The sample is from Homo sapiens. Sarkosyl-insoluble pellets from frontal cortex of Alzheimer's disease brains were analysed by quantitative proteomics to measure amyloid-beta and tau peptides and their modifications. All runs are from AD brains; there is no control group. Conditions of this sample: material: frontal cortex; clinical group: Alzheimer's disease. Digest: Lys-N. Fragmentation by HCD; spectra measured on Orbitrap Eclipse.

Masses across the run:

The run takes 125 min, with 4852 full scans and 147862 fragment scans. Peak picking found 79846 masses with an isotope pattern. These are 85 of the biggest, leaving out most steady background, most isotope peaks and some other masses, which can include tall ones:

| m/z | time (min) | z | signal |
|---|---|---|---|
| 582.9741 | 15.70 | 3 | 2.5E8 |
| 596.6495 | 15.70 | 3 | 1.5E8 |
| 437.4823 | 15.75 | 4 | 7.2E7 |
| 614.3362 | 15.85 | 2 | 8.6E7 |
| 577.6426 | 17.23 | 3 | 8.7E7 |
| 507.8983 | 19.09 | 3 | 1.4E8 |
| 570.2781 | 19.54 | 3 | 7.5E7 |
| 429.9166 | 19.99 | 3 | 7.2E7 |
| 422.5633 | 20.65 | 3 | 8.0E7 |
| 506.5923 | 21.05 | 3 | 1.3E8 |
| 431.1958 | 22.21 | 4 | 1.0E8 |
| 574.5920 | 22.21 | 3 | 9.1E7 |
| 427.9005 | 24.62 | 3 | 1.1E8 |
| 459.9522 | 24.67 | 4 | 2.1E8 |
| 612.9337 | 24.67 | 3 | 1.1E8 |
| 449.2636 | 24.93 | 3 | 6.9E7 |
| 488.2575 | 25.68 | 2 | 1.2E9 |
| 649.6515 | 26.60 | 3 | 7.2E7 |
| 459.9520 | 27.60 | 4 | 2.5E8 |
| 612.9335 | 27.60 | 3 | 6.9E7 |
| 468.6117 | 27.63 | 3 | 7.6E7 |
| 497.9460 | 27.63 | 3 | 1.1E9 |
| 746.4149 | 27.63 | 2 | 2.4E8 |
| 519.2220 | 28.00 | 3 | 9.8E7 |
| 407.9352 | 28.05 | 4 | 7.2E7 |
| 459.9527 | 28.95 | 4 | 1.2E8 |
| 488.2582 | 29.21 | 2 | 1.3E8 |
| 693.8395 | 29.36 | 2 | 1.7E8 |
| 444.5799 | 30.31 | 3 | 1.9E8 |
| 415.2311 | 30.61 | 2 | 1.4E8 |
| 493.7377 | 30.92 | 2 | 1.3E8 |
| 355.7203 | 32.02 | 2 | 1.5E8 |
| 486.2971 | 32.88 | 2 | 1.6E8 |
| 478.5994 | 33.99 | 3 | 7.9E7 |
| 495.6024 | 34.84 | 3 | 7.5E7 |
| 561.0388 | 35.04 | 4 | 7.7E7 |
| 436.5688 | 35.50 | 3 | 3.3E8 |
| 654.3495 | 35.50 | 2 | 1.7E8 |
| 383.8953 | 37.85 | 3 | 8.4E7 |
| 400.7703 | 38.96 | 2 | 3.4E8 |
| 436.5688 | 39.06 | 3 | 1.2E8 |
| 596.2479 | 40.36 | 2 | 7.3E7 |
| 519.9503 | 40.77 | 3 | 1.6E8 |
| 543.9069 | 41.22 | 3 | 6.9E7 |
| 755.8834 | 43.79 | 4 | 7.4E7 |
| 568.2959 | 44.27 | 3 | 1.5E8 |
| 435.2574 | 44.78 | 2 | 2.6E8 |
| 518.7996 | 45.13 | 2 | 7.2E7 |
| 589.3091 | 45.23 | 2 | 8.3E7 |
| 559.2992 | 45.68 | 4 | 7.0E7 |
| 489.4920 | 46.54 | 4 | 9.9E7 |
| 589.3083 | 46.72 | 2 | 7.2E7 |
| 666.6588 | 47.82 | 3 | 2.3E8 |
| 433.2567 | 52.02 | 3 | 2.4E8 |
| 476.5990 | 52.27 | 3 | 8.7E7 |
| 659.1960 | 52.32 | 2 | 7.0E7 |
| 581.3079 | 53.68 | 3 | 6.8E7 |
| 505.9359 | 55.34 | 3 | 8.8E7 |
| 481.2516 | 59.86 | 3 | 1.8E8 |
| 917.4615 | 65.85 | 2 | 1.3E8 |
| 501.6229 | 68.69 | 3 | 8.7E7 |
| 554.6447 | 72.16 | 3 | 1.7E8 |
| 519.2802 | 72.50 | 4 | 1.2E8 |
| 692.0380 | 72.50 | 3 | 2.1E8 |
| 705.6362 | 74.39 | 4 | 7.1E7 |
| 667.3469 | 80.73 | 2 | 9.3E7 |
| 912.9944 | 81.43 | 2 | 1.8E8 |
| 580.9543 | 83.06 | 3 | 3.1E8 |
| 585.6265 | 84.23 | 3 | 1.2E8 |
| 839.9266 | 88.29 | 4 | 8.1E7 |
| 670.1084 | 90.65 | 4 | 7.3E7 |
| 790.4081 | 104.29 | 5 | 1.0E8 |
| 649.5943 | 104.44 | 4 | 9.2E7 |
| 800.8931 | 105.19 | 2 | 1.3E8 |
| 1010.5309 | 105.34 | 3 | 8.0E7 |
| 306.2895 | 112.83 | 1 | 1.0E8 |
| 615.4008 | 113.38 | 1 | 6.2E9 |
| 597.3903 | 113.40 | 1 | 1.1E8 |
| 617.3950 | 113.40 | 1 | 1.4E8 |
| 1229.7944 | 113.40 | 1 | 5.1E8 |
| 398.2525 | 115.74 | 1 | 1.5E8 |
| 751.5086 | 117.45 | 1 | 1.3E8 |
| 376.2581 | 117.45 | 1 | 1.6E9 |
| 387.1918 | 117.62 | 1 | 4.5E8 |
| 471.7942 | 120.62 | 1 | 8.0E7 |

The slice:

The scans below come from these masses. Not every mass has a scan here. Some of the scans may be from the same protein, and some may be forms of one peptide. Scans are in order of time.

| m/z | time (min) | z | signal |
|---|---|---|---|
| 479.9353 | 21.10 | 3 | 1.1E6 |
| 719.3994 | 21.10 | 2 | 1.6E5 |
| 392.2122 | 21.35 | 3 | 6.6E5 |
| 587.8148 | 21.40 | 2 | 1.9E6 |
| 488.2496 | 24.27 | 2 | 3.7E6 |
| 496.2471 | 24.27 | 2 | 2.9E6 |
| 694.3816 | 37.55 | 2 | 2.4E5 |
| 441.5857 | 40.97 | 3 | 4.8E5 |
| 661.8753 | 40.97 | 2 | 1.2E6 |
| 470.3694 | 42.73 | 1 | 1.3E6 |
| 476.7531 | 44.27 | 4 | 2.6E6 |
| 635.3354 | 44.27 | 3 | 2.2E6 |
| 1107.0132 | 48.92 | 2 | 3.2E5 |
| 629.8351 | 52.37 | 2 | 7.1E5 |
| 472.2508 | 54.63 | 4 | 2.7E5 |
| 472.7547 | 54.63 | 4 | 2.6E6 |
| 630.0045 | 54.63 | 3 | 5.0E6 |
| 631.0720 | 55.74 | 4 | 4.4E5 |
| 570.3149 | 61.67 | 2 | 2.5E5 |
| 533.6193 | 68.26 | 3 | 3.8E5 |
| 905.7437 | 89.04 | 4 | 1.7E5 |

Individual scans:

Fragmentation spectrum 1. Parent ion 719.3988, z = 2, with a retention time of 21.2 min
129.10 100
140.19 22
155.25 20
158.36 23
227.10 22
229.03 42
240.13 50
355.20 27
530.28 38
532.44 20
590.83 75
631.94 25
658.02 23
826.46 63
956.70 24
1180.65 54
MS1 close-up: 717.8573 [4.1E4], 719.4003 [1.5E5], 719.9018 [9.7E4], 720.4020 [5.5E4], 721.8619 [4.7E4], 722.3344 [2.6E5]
Leading candidate: KEPEKPAKPLTAE (prob. 90%)
Peak identities: b2-H2O 240.13 | b3 355.20 | y5 530.28 | y11²⁺ 590.83 | y8 826.46 | y11 1180.65

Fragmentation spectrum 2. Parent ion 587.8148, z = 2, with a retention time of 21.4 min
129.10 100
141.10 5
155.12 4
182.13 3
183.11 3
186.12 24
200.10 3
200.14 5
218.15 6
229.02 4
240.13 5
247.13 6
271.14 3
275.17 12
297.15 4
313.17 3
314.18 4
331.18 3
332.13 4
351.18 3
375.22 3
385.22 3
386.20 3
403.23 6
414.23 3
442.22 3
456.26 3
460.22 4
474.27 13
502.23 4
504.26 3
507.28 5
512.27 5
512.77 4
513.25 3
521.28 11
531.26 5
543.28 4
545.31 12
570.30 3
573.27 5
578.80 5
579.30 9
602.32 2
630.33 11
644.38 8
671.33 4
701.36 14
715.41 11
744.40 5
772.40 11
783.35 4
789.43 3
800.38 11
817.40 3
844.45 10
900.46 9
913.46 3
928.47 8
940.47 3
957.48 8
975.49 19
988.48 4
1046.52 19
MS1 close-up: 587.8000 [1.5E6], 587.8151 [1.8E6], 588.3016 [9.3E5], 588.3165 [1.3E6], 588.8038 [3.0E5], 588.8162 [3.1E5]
Leading candidate: KAMEAVAAQGKA (prob. 99%)
Peak identities: b2-H2O 182.13 | b2-NH3 183.11 | internal AQ 200.10 | b2 200.14 | y2 218.15 | internal AAQ 271.14 | y3 275.17 | b3-H2O 313.17 | y7-NH3²⁺ 314.18 | b3 331.18 | internal AME 332.13 | b7²⁺ 351.18 | y4-H2O 385.22 | y4-NH3 386.20 | y4 403.23 | b9-NH3²⁺ 442.22 | b4 460.22 | y5 474.27 | b5-H2O 513.25 | b5 531.26 | y6 545.31 | parent-H2O²⁺ 578.80 | parent-NH3²⁺ 579.30 | b6 630.33 | y7 644.38 | b7 701.36 | y8 715.41 | a8 744.40 | b8 772.40 | y9 844.45 | b9 900.46 | b10-NH3 940.47 | b10 957.48 | y10 975.49 | y11 1046.52
Looks chimeric with: KGEVEQEKLD, 2+, precursor 587.80. Ions: b2 186.12 | y2 247.13 | y3 375.22 | b4 414.23 | y4 504.26 | b5 543.28 | b6 671.33 | b7 800.38 | b8 928.47

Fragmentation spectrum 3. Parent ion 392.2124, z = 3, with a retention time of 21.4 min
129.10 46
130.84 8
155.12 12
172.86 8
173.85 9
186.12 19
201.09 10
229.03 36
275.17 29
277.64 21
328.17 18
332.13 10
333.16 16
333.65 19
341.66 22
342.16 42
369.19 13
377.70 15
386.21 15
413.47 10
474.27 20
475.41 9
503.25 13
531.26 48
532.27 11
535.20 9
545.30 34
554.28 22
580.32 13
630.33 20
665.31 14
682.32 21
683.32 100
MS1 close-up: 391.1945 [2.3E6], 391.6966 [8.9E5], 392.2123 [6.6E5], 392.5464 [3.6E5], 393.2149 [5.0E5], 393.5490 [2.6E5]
The same neutral mass as scan 2, in a different charge state and at about the same time. The peaks in common include that scan's b5, b6, y3, y5 and y6.
Leading candidate: KAMEAVAAQGKA (prob. 90%)
Peak identities: y3 275.17 | internal AME 332.13 | b8-H2O²⁺ 377.70 | parent-H2O³⁺ 386.21 | y5 474.27 | b5 531.26 | y6 545.30 | b6 630.33

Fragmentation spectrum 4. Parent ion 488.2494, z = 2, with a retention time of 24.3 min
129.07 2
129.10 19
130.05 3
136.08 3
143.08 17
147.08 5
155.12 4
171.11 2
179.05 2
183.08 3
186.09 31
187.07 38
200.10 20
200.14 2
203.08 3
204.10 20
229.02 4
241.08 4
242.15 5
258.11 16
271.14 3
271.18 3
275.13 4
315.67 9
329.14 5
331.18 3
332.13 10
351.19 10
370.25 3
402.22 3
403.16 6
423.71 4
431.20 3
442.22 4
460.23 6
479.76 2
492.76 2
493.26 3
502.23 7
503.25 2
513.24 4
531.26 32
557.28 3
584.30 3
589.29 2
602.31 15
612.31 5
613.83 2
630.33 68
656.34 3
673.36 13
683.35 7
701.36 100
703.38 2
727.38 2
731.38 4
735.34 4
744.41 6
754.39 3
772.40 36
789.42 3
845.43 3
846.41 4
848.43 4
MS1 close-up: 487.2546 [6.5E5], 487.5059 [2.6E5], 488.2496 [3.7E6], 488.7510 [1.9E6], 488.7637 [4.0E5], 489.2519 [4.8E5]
Against scan 2, this peptide measures about 199.13 Da lighter. Shared peaks include scan 2's b2, b3, b4, b5, b6, b7, b7²⁺ and b8. Moved by the same mass: that scan's y4 to 204.10 (y2 here), y5 to 275.13 (y3 here).
Leading candidate: KAMEAVAAQG (prob. 99%)
Peak identities: internal AA 143.08 | internal AV 171.11 | y2-H2O 186.09 | y2-NH3 187.07 | internal AQ 200.10 | b2 200.14 | internal AM 203.08 | y2 204.10 | internal AVA 242.15 | y3-NH3 258.11 | internal AAQ 271.14 | y3 275.13 | b6²⁺ 315.67 | y4-NH3 329.14 | b3 331.18 | internal AME 332.13 | b7²⁺ 351.19 | internal AMEA 403.16 | internal MEAV 431.20 | b4 460.23 | b5-H2O 513.24 | b5 531.26 | b6-H2O 612.31 | b6 630.33 | b7-H2O 683.35 | b7 701.36 | a8 744.41 | b8-H2O 754.39 | b8 772.40

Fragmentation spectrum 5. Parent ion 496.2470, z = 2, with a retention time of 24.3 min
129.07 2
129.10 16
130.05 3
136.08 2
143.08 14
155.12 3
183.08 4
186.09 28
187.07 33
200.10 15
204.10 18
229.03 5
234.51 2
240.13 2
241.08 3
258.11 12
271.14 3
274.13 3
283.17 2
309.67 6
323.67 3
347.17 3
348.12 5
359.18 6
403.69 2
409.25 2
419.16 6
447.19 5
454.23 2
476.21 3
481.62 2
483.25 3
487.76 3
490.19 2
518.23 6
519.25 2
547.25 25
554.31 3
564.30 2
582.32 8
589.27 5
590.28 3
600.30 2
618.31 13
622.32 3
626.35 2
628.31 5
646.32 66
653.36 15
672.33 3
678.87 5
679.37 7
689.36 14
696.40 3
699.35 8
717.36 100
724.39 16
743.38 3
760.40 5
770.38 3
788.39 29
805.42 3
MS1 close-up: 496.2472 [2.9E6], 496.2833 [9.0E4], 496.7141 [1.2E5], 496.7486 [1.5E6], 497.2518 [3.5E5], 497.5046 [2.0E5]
Compared with scan 4, the neutral mass is about 16.00 Da heavier. Recurring here: that scan's y2. Moved by the same mass, divided by the ion's charge: scan 4's b3 to 347.17, b4 to 476.21, b5 to 547.25, b6 to 646.32, b6²⁺ to 323.67.
Leading candidate: KAM(+15.99)EAVAAQG (prob. 99%)
Peak identities: internal AA 143.08 | y2-H2O 186.09 | y2-NH3 187.07 | internal AQ 200.10 | y2 204.10 | y3-NH3 258.11 | internal AAQ 271.14 | b5²⁺ 274.13 | b3-CH4SO 283.17 | b6²⁺ 323.67 | b3 347.17 | internal AM(+15.99)E 348.12 | b7²⁺ 359.18 | internal AM(+15.99)EA 419.16 | internal M(+15.99)EAV 447.19 | b4 476.21 | b5-CH4SO 483.25 | b5 547.25 | b6-CH4SO 582.32 | b6-H2O 628.31 | b6 646.32 | b7-CH4SO 653.36 | b7-H2O 699.35 | b7 717.36 | b8-CH4SO 724.39 | a8 760.40 | b8-H2O 770.38 | b8 788.39

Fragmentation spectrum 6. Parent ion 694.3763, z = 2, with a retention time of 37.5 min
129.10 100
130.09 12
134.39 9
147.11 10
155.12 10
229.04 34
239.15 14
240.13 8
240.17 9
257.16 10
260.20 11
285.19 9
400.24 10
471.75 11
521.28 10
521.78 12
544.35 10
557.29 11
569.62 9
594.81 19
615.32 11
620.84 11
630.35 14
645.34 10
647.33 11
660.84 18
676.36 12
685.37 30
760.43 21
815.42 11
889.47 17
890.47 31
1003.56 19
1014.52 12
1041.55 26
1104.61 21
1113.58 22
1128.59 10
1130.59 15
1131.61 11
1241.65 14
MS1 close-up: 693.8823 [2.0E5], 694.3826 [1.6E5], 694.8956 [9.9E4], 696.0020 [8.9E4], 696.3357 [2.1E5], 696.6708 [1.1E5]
Leading candidate: KQQ(+0.98)IESEVANLK (prob. 80%) or KQQIESEVANLK as its M+1 isotope (prob. 15%)
Either deamidation, or the instrument picked a heavier isotope.
Peak identities, taking the likeliest candidate: y1-H2O 129.10 | y1-NH3 130.09 | y1 147.11 | b2-H2O 239.15 | b2-NH3 240.13 | b2 257.16 | y2 260.20 | y5 544.35 | y10-H2O²⁺ 557.29 | parent-H2O²⁺ 685.37 | y7 760.43 | y8 889.47 | b9 1014.52 | y10-H2O 1113.58 | y10 1131.61 | b11 1241.65

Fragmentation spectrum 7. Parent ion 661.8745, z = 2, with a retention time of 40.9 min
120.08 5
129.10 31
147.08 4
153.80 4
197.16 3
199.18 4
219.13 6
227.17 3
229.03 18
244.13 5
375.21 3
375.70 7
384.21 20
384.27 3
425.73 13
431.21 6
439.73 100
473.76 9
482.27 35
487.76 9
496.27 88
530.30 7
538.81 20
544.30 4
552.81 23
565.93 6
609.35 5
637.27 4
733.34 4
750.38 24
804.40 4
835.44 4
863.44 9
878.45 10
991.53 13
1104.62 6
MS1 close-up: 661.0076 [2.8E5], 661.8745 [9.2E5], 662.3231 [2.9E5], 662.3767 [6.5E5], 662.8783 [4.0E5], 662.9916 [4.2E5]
Leading candidate: KLNEQHQLILS (prob. 99%)
Peak identities: internal LI-CO 199.18 | y2 219.13 | internal LI 227.17 | b6²⁺ 375.70 | b7-NH3²⁺ 431.21 | b7²⁺ 439.73 | b8-NH3²⁺ 487.76 | b8²⁺ 496.27 | b9-NH3²⁺ 544.30 | b9²⁺ 552.81 | b10²⁺ 609.35 | b6 750.38 | b7 878.45 | b8 991.53 | b9 1104.62

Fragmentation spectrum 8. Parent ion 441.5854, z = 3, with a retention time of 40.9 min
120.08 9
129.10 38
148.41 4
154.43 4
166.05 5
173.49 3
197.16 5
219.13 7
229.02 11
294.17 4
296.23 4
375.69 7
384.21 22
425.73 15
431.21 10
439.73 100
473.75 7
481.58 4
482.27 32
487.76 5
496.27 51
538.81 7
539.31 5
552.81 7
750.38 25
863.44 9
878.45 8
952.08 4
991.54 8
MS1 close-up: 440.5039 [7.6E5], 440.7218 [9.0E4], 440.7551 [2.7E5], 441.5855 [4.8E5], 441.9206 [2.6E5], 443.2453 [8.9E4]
Same neutral mass as scan 7, at another charge and at about the same time. The peaks in common include scan 7's b6, b6²⁺, b7, b7²⁺, b8, b8²⁺, b9²⁺ and y2.
Leading candidate: KLNEQHQLILS (prob. 90%)
Peak identities: y2 219.13 | b6²⁺ 375.69 | b7-NH3²⁺ 431.21 | b7²⁺ 439.73 | b8-NH3²⁺ 487.76 | b8²⁺ 496.27 | b9²⁺ 552.81 | b6 750.38 | b7 878.45 | b8 991.54

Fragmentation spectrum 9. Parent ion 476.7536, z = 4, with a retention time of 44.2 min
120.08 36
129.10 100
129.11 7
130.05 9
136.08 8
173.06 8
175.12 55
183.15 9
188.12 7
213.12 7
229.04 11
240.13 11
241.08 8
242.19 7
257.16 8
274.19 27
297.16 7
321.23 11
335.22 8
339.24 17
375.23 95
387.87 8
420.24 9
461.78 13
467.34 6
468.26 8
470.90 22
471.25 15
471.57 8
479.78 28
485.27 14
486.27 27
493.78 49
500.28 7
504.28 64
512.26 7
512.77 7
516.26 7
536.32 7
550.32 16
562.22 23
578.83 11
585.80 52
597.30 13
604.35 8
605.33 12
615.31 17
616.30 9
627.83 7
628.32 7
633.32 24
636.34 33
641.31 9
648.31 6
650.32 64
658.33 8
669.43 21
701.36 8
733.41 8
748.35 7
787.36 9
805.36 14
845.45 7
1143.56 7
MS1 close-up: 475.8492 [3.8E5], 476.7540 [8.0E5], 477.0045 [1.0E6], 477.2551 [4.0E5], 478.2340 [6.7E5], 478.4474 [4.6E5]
Leading candidate: KPIKPM(+15.99)QFLGDEETVR (prob. 99%)
Peak identities: immonium F 120.08 | immonium R 129.11 | internal GD 173.06 | y1 175.12 | y3²⁺ 188.12 | internal IK 242.19 | y2-NH3 257.16 | y2 274.19 | b3-H2O 321.23 | b3 339.24 | y3 375.23 | b7²⁺ 420.24 | b4 467.34 | b8-NH3²⁺ 485.27 | y4-H2O 486.27 | b8²⁺ 493.78 | y4 504.28 | b9²⁺ 550.32 | b10²⁺ 578.83 | y10²⁺ 597.30 | y5-H2O 615.31 | b11-NH3²⁺ 627.83 | y5 633.32 | b11²⁺ 636.34 | y6 748.35 | y7-H2O 787.36 | y7 805.36

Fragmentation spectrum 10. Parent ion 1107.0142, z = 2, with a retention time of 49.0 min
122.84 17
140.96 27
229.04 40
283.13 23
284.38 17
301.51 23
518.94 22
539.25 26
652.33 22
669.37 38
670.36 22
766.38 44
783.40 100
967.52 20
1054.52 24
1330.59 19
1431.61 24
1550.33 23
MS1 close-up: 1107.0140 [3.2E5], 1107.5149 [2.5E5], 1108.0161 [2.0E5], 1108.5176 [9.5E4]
Leading candidate: KNAQNINPSSSQNSQNFATY (prob. 60%)
Peak identities: y2 283.13 | b5-NH3 539.25 | b6-NH3 652.33 | b6 669.37 | b7-NH3 766.38 | b7 783.40 | b10 1054.52

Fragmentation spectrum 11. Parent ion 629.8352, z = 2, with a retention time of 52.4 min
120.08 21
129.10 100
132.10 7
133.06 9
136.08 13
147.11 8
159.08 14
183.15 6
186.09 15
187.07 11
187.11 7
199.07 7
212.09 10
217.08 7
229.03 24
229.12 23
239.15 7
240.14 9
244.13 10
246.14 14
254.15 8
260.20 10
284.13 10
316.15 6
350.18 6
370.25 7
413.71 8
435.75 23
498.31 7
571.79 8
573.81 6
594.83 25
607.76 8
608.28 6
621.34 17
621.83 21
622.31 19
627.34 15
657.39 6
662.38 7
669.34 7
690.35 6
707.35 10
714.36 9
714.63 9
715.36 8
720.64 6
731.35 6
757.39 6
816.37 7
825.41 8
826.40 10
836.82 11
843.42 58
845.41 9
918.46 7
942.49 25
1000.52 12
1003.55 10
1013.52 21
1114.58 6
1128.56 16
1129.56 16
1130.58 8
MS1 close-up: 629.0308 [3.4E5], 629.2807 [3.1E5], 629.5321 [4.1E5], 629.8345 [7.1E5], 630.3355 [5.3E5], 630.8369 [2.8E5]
Leading candidate: KQQIESEVANL (prob. 99%)
Peak identities: y1 132.10 | y2-NH3 229.12 | b2-H2O 239.15 | b2-NH3 240.14 | y2 246.14 | b4 498.31 | b5 627.34 | b6 714.36 | b7-H2O 825.41 | b7-NH3 826.40 | b7 843.42 | b8 942.49 | b9 1013.52 | y10 1130.58

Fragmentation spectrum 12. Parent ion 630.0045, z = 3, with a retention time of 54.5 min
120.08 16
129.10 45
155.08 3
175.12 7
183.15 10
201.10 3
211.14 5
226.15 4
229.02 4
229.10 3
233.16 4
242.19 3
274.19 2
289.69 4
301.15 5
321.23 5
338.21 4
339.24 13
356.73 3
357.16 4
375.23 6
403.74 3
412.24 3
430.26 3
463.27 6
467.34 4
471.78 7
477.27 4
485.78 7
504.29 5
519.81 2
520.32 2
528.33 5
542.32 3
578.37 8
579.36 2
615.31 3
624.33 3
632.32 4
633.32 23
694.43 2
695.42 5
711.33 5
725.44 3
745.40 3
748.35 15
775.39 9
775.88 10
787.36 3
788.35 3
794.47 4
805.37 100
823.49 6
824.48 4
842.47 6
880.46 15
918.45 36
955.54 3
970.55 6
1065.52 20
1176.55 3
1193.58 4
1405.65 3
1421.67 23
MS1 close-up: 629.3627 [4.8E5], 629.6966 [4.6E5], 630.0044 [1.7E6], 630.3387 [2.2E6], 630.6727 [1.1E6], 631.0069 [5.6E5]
Against scan 9, the neutral mass is about 15.99 Da lighter. Recurring here: scan 9's b3, b4, y1, y2, y3, y5, y6 and y7. Moved by the same mass, divided by the ion's charge: scan 9's b7²⁺ to 412.24, b8²⁺ to 485.78, b9²⁺ to 542.32.
Leading candidate: KPIKPMQFLGDEETVR (prob. 99%)
Peak identities: immonium F 120.08 | y1 175.12 | internal PI-CO 183.15 | internal PM-CO 201.10 | internal PI 211.14 | b2 226.15 | internal PM 229.10 | internal IK 242.19 | y2 274.19 | b3-H2O 321.23 | b3 339.24 | internal PMQ 357.16 | y3 375.23 | b7-NH3²⁺ 403.74 | b7²⁺ 412.24 | b4 467.34 | b8-NH3²⁺ 477.27 | b8²⁺ 485.78 | b9²⁺ 542.32 | y5-H2O 615.31 | parent-NH3³⁺ 624.33 | y5 633.32 | y12²⁺ 711.33 | y6 748.35 | y13²⁺ 775.39 | y13²⁺ M+1 775.88 | y7-H2O 787.36 | y7-NH3 788.35 | y7 805.37 | b7 823.49 | y15²⁺ 880.46 | y8 918.45 | b8 970.55 | y9 1065.52 | y10-NH3 1176.55 | y10 1193.58 | y12 1421.67

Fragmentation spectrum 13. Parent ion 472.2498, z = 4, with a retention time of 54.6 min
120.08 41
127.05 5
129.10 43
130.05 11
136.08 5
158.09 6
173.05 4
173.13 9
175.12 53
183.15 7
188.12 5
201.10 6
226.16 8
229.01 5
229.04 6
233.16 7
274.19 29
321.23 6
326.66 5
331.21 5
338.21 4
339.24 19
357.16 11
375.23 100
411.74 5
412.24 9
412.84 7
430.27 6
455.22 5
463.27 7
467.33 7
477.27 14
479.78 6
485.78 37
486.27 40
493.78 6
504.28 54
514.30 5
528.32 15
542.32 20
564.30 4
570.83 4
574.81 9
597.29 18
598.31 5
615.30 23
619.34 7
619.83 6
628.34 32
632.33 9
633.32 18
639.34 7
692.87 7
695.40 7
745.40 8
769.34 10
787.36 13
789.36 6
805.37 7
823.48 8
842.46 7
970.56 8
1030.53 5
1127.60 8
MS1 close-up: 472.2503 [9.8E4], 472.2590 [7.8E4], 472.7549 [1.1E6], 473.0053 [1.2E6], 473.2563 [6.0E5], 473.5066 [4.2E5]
Leading candidate: not identified

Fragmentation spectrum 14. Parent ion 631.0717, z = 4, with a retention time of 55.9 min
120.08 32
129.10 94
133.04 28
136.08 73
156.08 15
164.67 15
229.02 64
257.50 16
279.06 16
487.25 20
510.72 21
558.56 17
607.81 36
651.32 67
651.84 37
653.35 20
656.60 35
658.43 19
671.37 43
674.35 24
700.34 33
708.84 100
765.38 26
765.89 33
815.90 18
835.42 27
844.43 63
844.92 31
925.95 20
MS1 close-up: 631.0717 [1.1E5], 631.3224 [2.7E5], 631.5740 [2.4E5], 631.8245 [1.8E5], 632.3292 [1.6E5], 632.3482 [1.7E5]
Leading candidate: KQTEIAYGTLDSGSTKEFFRRS (prob. 90%)
Peak identities: b2-H2O²⁺ 120.08 | immonium Y 136.08 | b4 487.25 | y10²⁺ 607.81 | y11²⁺ 651.32 | b6-H2O 653.35 | b6 671.37 | y12-NH3²⁺ 700.34 | y12²⁺ 708.84 | y13²⁺ 765.38 | y14²⁺ 815.90 | y15-H2O²⁺ 835.42 | y15²⁺ 844.43 | y16²⁺ 925.95

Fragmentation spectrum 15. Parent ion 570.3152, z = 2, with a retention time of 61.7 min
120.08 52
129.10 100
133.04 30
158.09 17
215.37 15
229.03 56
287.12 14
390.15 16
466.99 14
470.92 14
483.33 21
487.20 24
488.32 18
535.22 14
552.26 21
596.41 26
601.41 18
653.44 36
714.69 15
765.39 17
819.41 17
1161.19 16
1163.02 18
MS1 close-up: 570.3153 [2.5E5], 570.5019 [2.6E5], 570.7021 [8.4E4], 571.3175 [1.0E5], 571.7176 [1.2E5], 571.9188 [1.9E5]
Leading candidate: KGALLLGPPGC(+57.02)G (prob. 90%)
Peak identities: immonium C(cam) 133.04 | y4 390.15 | b5 483.33 | y5 487.20 | b6 596.41 | b7 653.44

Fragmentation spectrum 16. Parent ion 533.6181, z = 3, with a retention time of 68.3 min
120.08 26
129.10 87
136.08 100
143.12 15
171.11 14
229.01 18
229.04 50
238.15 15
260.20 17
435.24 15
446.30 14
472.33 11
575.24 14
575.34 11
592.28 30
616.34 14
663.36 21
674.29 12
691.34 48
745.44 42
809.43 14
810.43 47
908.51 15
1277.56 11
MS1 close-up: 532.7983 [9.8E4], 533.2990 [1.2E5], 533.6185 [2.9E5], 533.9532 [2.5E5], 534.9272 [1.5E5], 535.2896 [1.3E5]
Leading candidate: KEGYNVYGIESVKI (prob. 90%)
Peak identities: immonium Y 136.08 | internal GI-CO 143.12 | internal GI 171.11 | y2 260.20 | y4 446.30 | b5-NH3 575.24 | y5 575.34 | b5 592.28 | b6 691.34 | y7 745.44 | y8 908.51

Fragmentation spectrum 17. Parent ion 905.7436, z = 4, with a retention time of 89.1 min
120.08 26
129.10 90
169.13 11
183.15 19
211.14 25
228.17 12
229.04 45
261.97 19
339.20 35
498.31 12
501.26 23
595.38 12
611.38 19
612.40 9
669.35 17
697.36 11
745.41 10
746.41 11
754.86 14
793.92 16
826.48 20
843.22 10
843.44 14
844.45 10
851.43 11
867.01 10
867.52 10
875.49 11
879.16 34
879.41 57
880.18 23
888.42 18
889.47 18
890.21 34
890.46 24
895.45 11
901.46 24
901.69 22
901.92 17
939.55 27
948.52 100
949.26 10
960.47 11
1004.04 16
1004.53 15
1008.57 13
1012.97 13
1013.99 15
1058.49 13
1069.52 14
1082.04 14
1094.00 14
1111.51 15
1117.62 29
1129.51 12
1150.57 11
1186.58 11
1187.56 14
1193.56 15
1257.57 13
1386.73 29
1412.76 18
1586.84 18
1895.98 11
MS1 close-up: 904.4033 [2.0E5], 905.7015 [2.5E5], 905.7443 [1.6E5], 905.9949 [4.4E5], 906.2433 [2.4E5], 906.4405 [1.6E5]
Leading candidate: KNAIAITNISSSDAPLQPLVSSPSLQAAVDKNKLE (prob. 90%)
Peak identities: internal PLQ 339.20 | b5 498.31 | b6 611.38 | y21³⁺ 745.41 | y6 746.41 | y15²⁺ 793.92 | b8 826.48 | b9 939.55 | y18²⁺ 948.52 | y19-NH3²⁺ 1004.04 | b10-H2O 1008.57 | y21²⁺ 1117.62 | b14 1386.73 | y13 1412.76 | y15 1586.84

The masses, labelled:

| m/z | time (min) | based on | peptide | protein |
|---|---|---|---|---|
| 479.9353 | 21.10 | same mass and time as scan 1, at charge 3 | KEPEKPAKPLTAE | SMAP1 |
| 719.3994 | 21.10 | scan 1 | KEPEKPAKPLTAE | SMAP1 |
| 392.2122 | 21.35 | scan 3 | KAMEAVAAQGKA | PGAM1 (or a close relative) |
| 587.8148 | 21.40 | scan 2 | KAMEAVAAQGKA | PGAM1 (or a close relative) |
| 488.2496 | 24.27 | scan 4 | KAMEAVAAQG | PGAM1 (or a close relative) |
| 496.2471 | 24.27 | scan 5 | KAM(+15.99)EAVAAQG | PGAM1 (or a close relative) |
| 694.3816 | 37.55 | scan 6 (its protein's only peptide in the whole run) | KQQ(+0.98)IESEVANLK (uncertain) | COPS7A (rests on one peptide) |
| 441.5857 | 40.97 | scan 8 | KLNEQHQLILS | SMAP1 |
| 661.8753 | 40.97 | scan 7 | KLNEQHQLILS | SMAP1 |
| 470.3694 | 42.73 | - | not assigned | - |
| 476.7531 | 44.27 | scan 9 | KPIKPM(+15.99)QFLGDEETVR | PGAM1 |
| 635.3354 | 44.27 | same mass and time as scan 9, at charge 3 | KPIKPM(+15.99)QFLGDEETVR | PGAM1 |
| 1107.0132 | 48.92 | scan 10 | KNAQNINPSSSQNSQNFATY (uncertain) | GRIA2, if the peptide is right |
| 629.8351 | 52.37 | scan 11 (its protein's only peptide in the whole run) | KQQIESEVANL | COPS7A (rests on one peptide) |
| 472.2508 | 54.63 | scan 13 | not assigned | - |
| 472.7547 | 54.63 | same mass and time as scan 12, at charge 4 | KPIKPMQFLGDEETVR | PGAM1 |
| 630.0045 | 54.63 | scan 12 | KPIKPMQFLGDEETVR | PGAM1 |
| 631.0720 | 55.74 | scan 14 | KQTEIAYGTLDSGSTKEFFRRS | GRIA2 (or a close relative) |
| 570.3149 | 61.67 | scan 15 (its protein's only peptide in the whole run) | KGALLLGPPGC(+57.02)G | SPG7 (rests on one peptide) |
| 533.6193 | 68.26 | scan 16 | KEGYNVYGIESVKI | GRIA2 |
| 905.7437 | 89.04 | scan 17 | KNAIAITNISSSDAPLQPLVSSPSLQAAVDKNKLE | SMAP1 |

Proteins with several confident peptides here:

- Scans 1, 7, 8 and 17: 3 peptides of Stromal membrane-associated protein 1 (SMAP1, Q8IYB5). These scans cover residues 12-22, 131-165 and 179-191 of its 467 residues.
- Scans 2, 3, 4, 5, 9 and 12: 3 peptides of Phosphoglycerate mutase 1 (PGAM1, P18669). These scans cover residues 225-252 of its 254 residues. 2 of the peptides could also come from a close relative.
- Scans 6 and 11: 2 peptides of COP9 signalosome complex subunit 7a (COPS7A, Q9UBW8). These scans cover residues 206-217 of its 275 residues.
- Scans 14 and 16: 2 peptides of Glutamate receptor 2 (GRIA2, P42262). These scans cover residues 662-683 and 870-883 of its 883 residues. 1 of the peptides could also come from a close relative. Scan 10 may belong here too.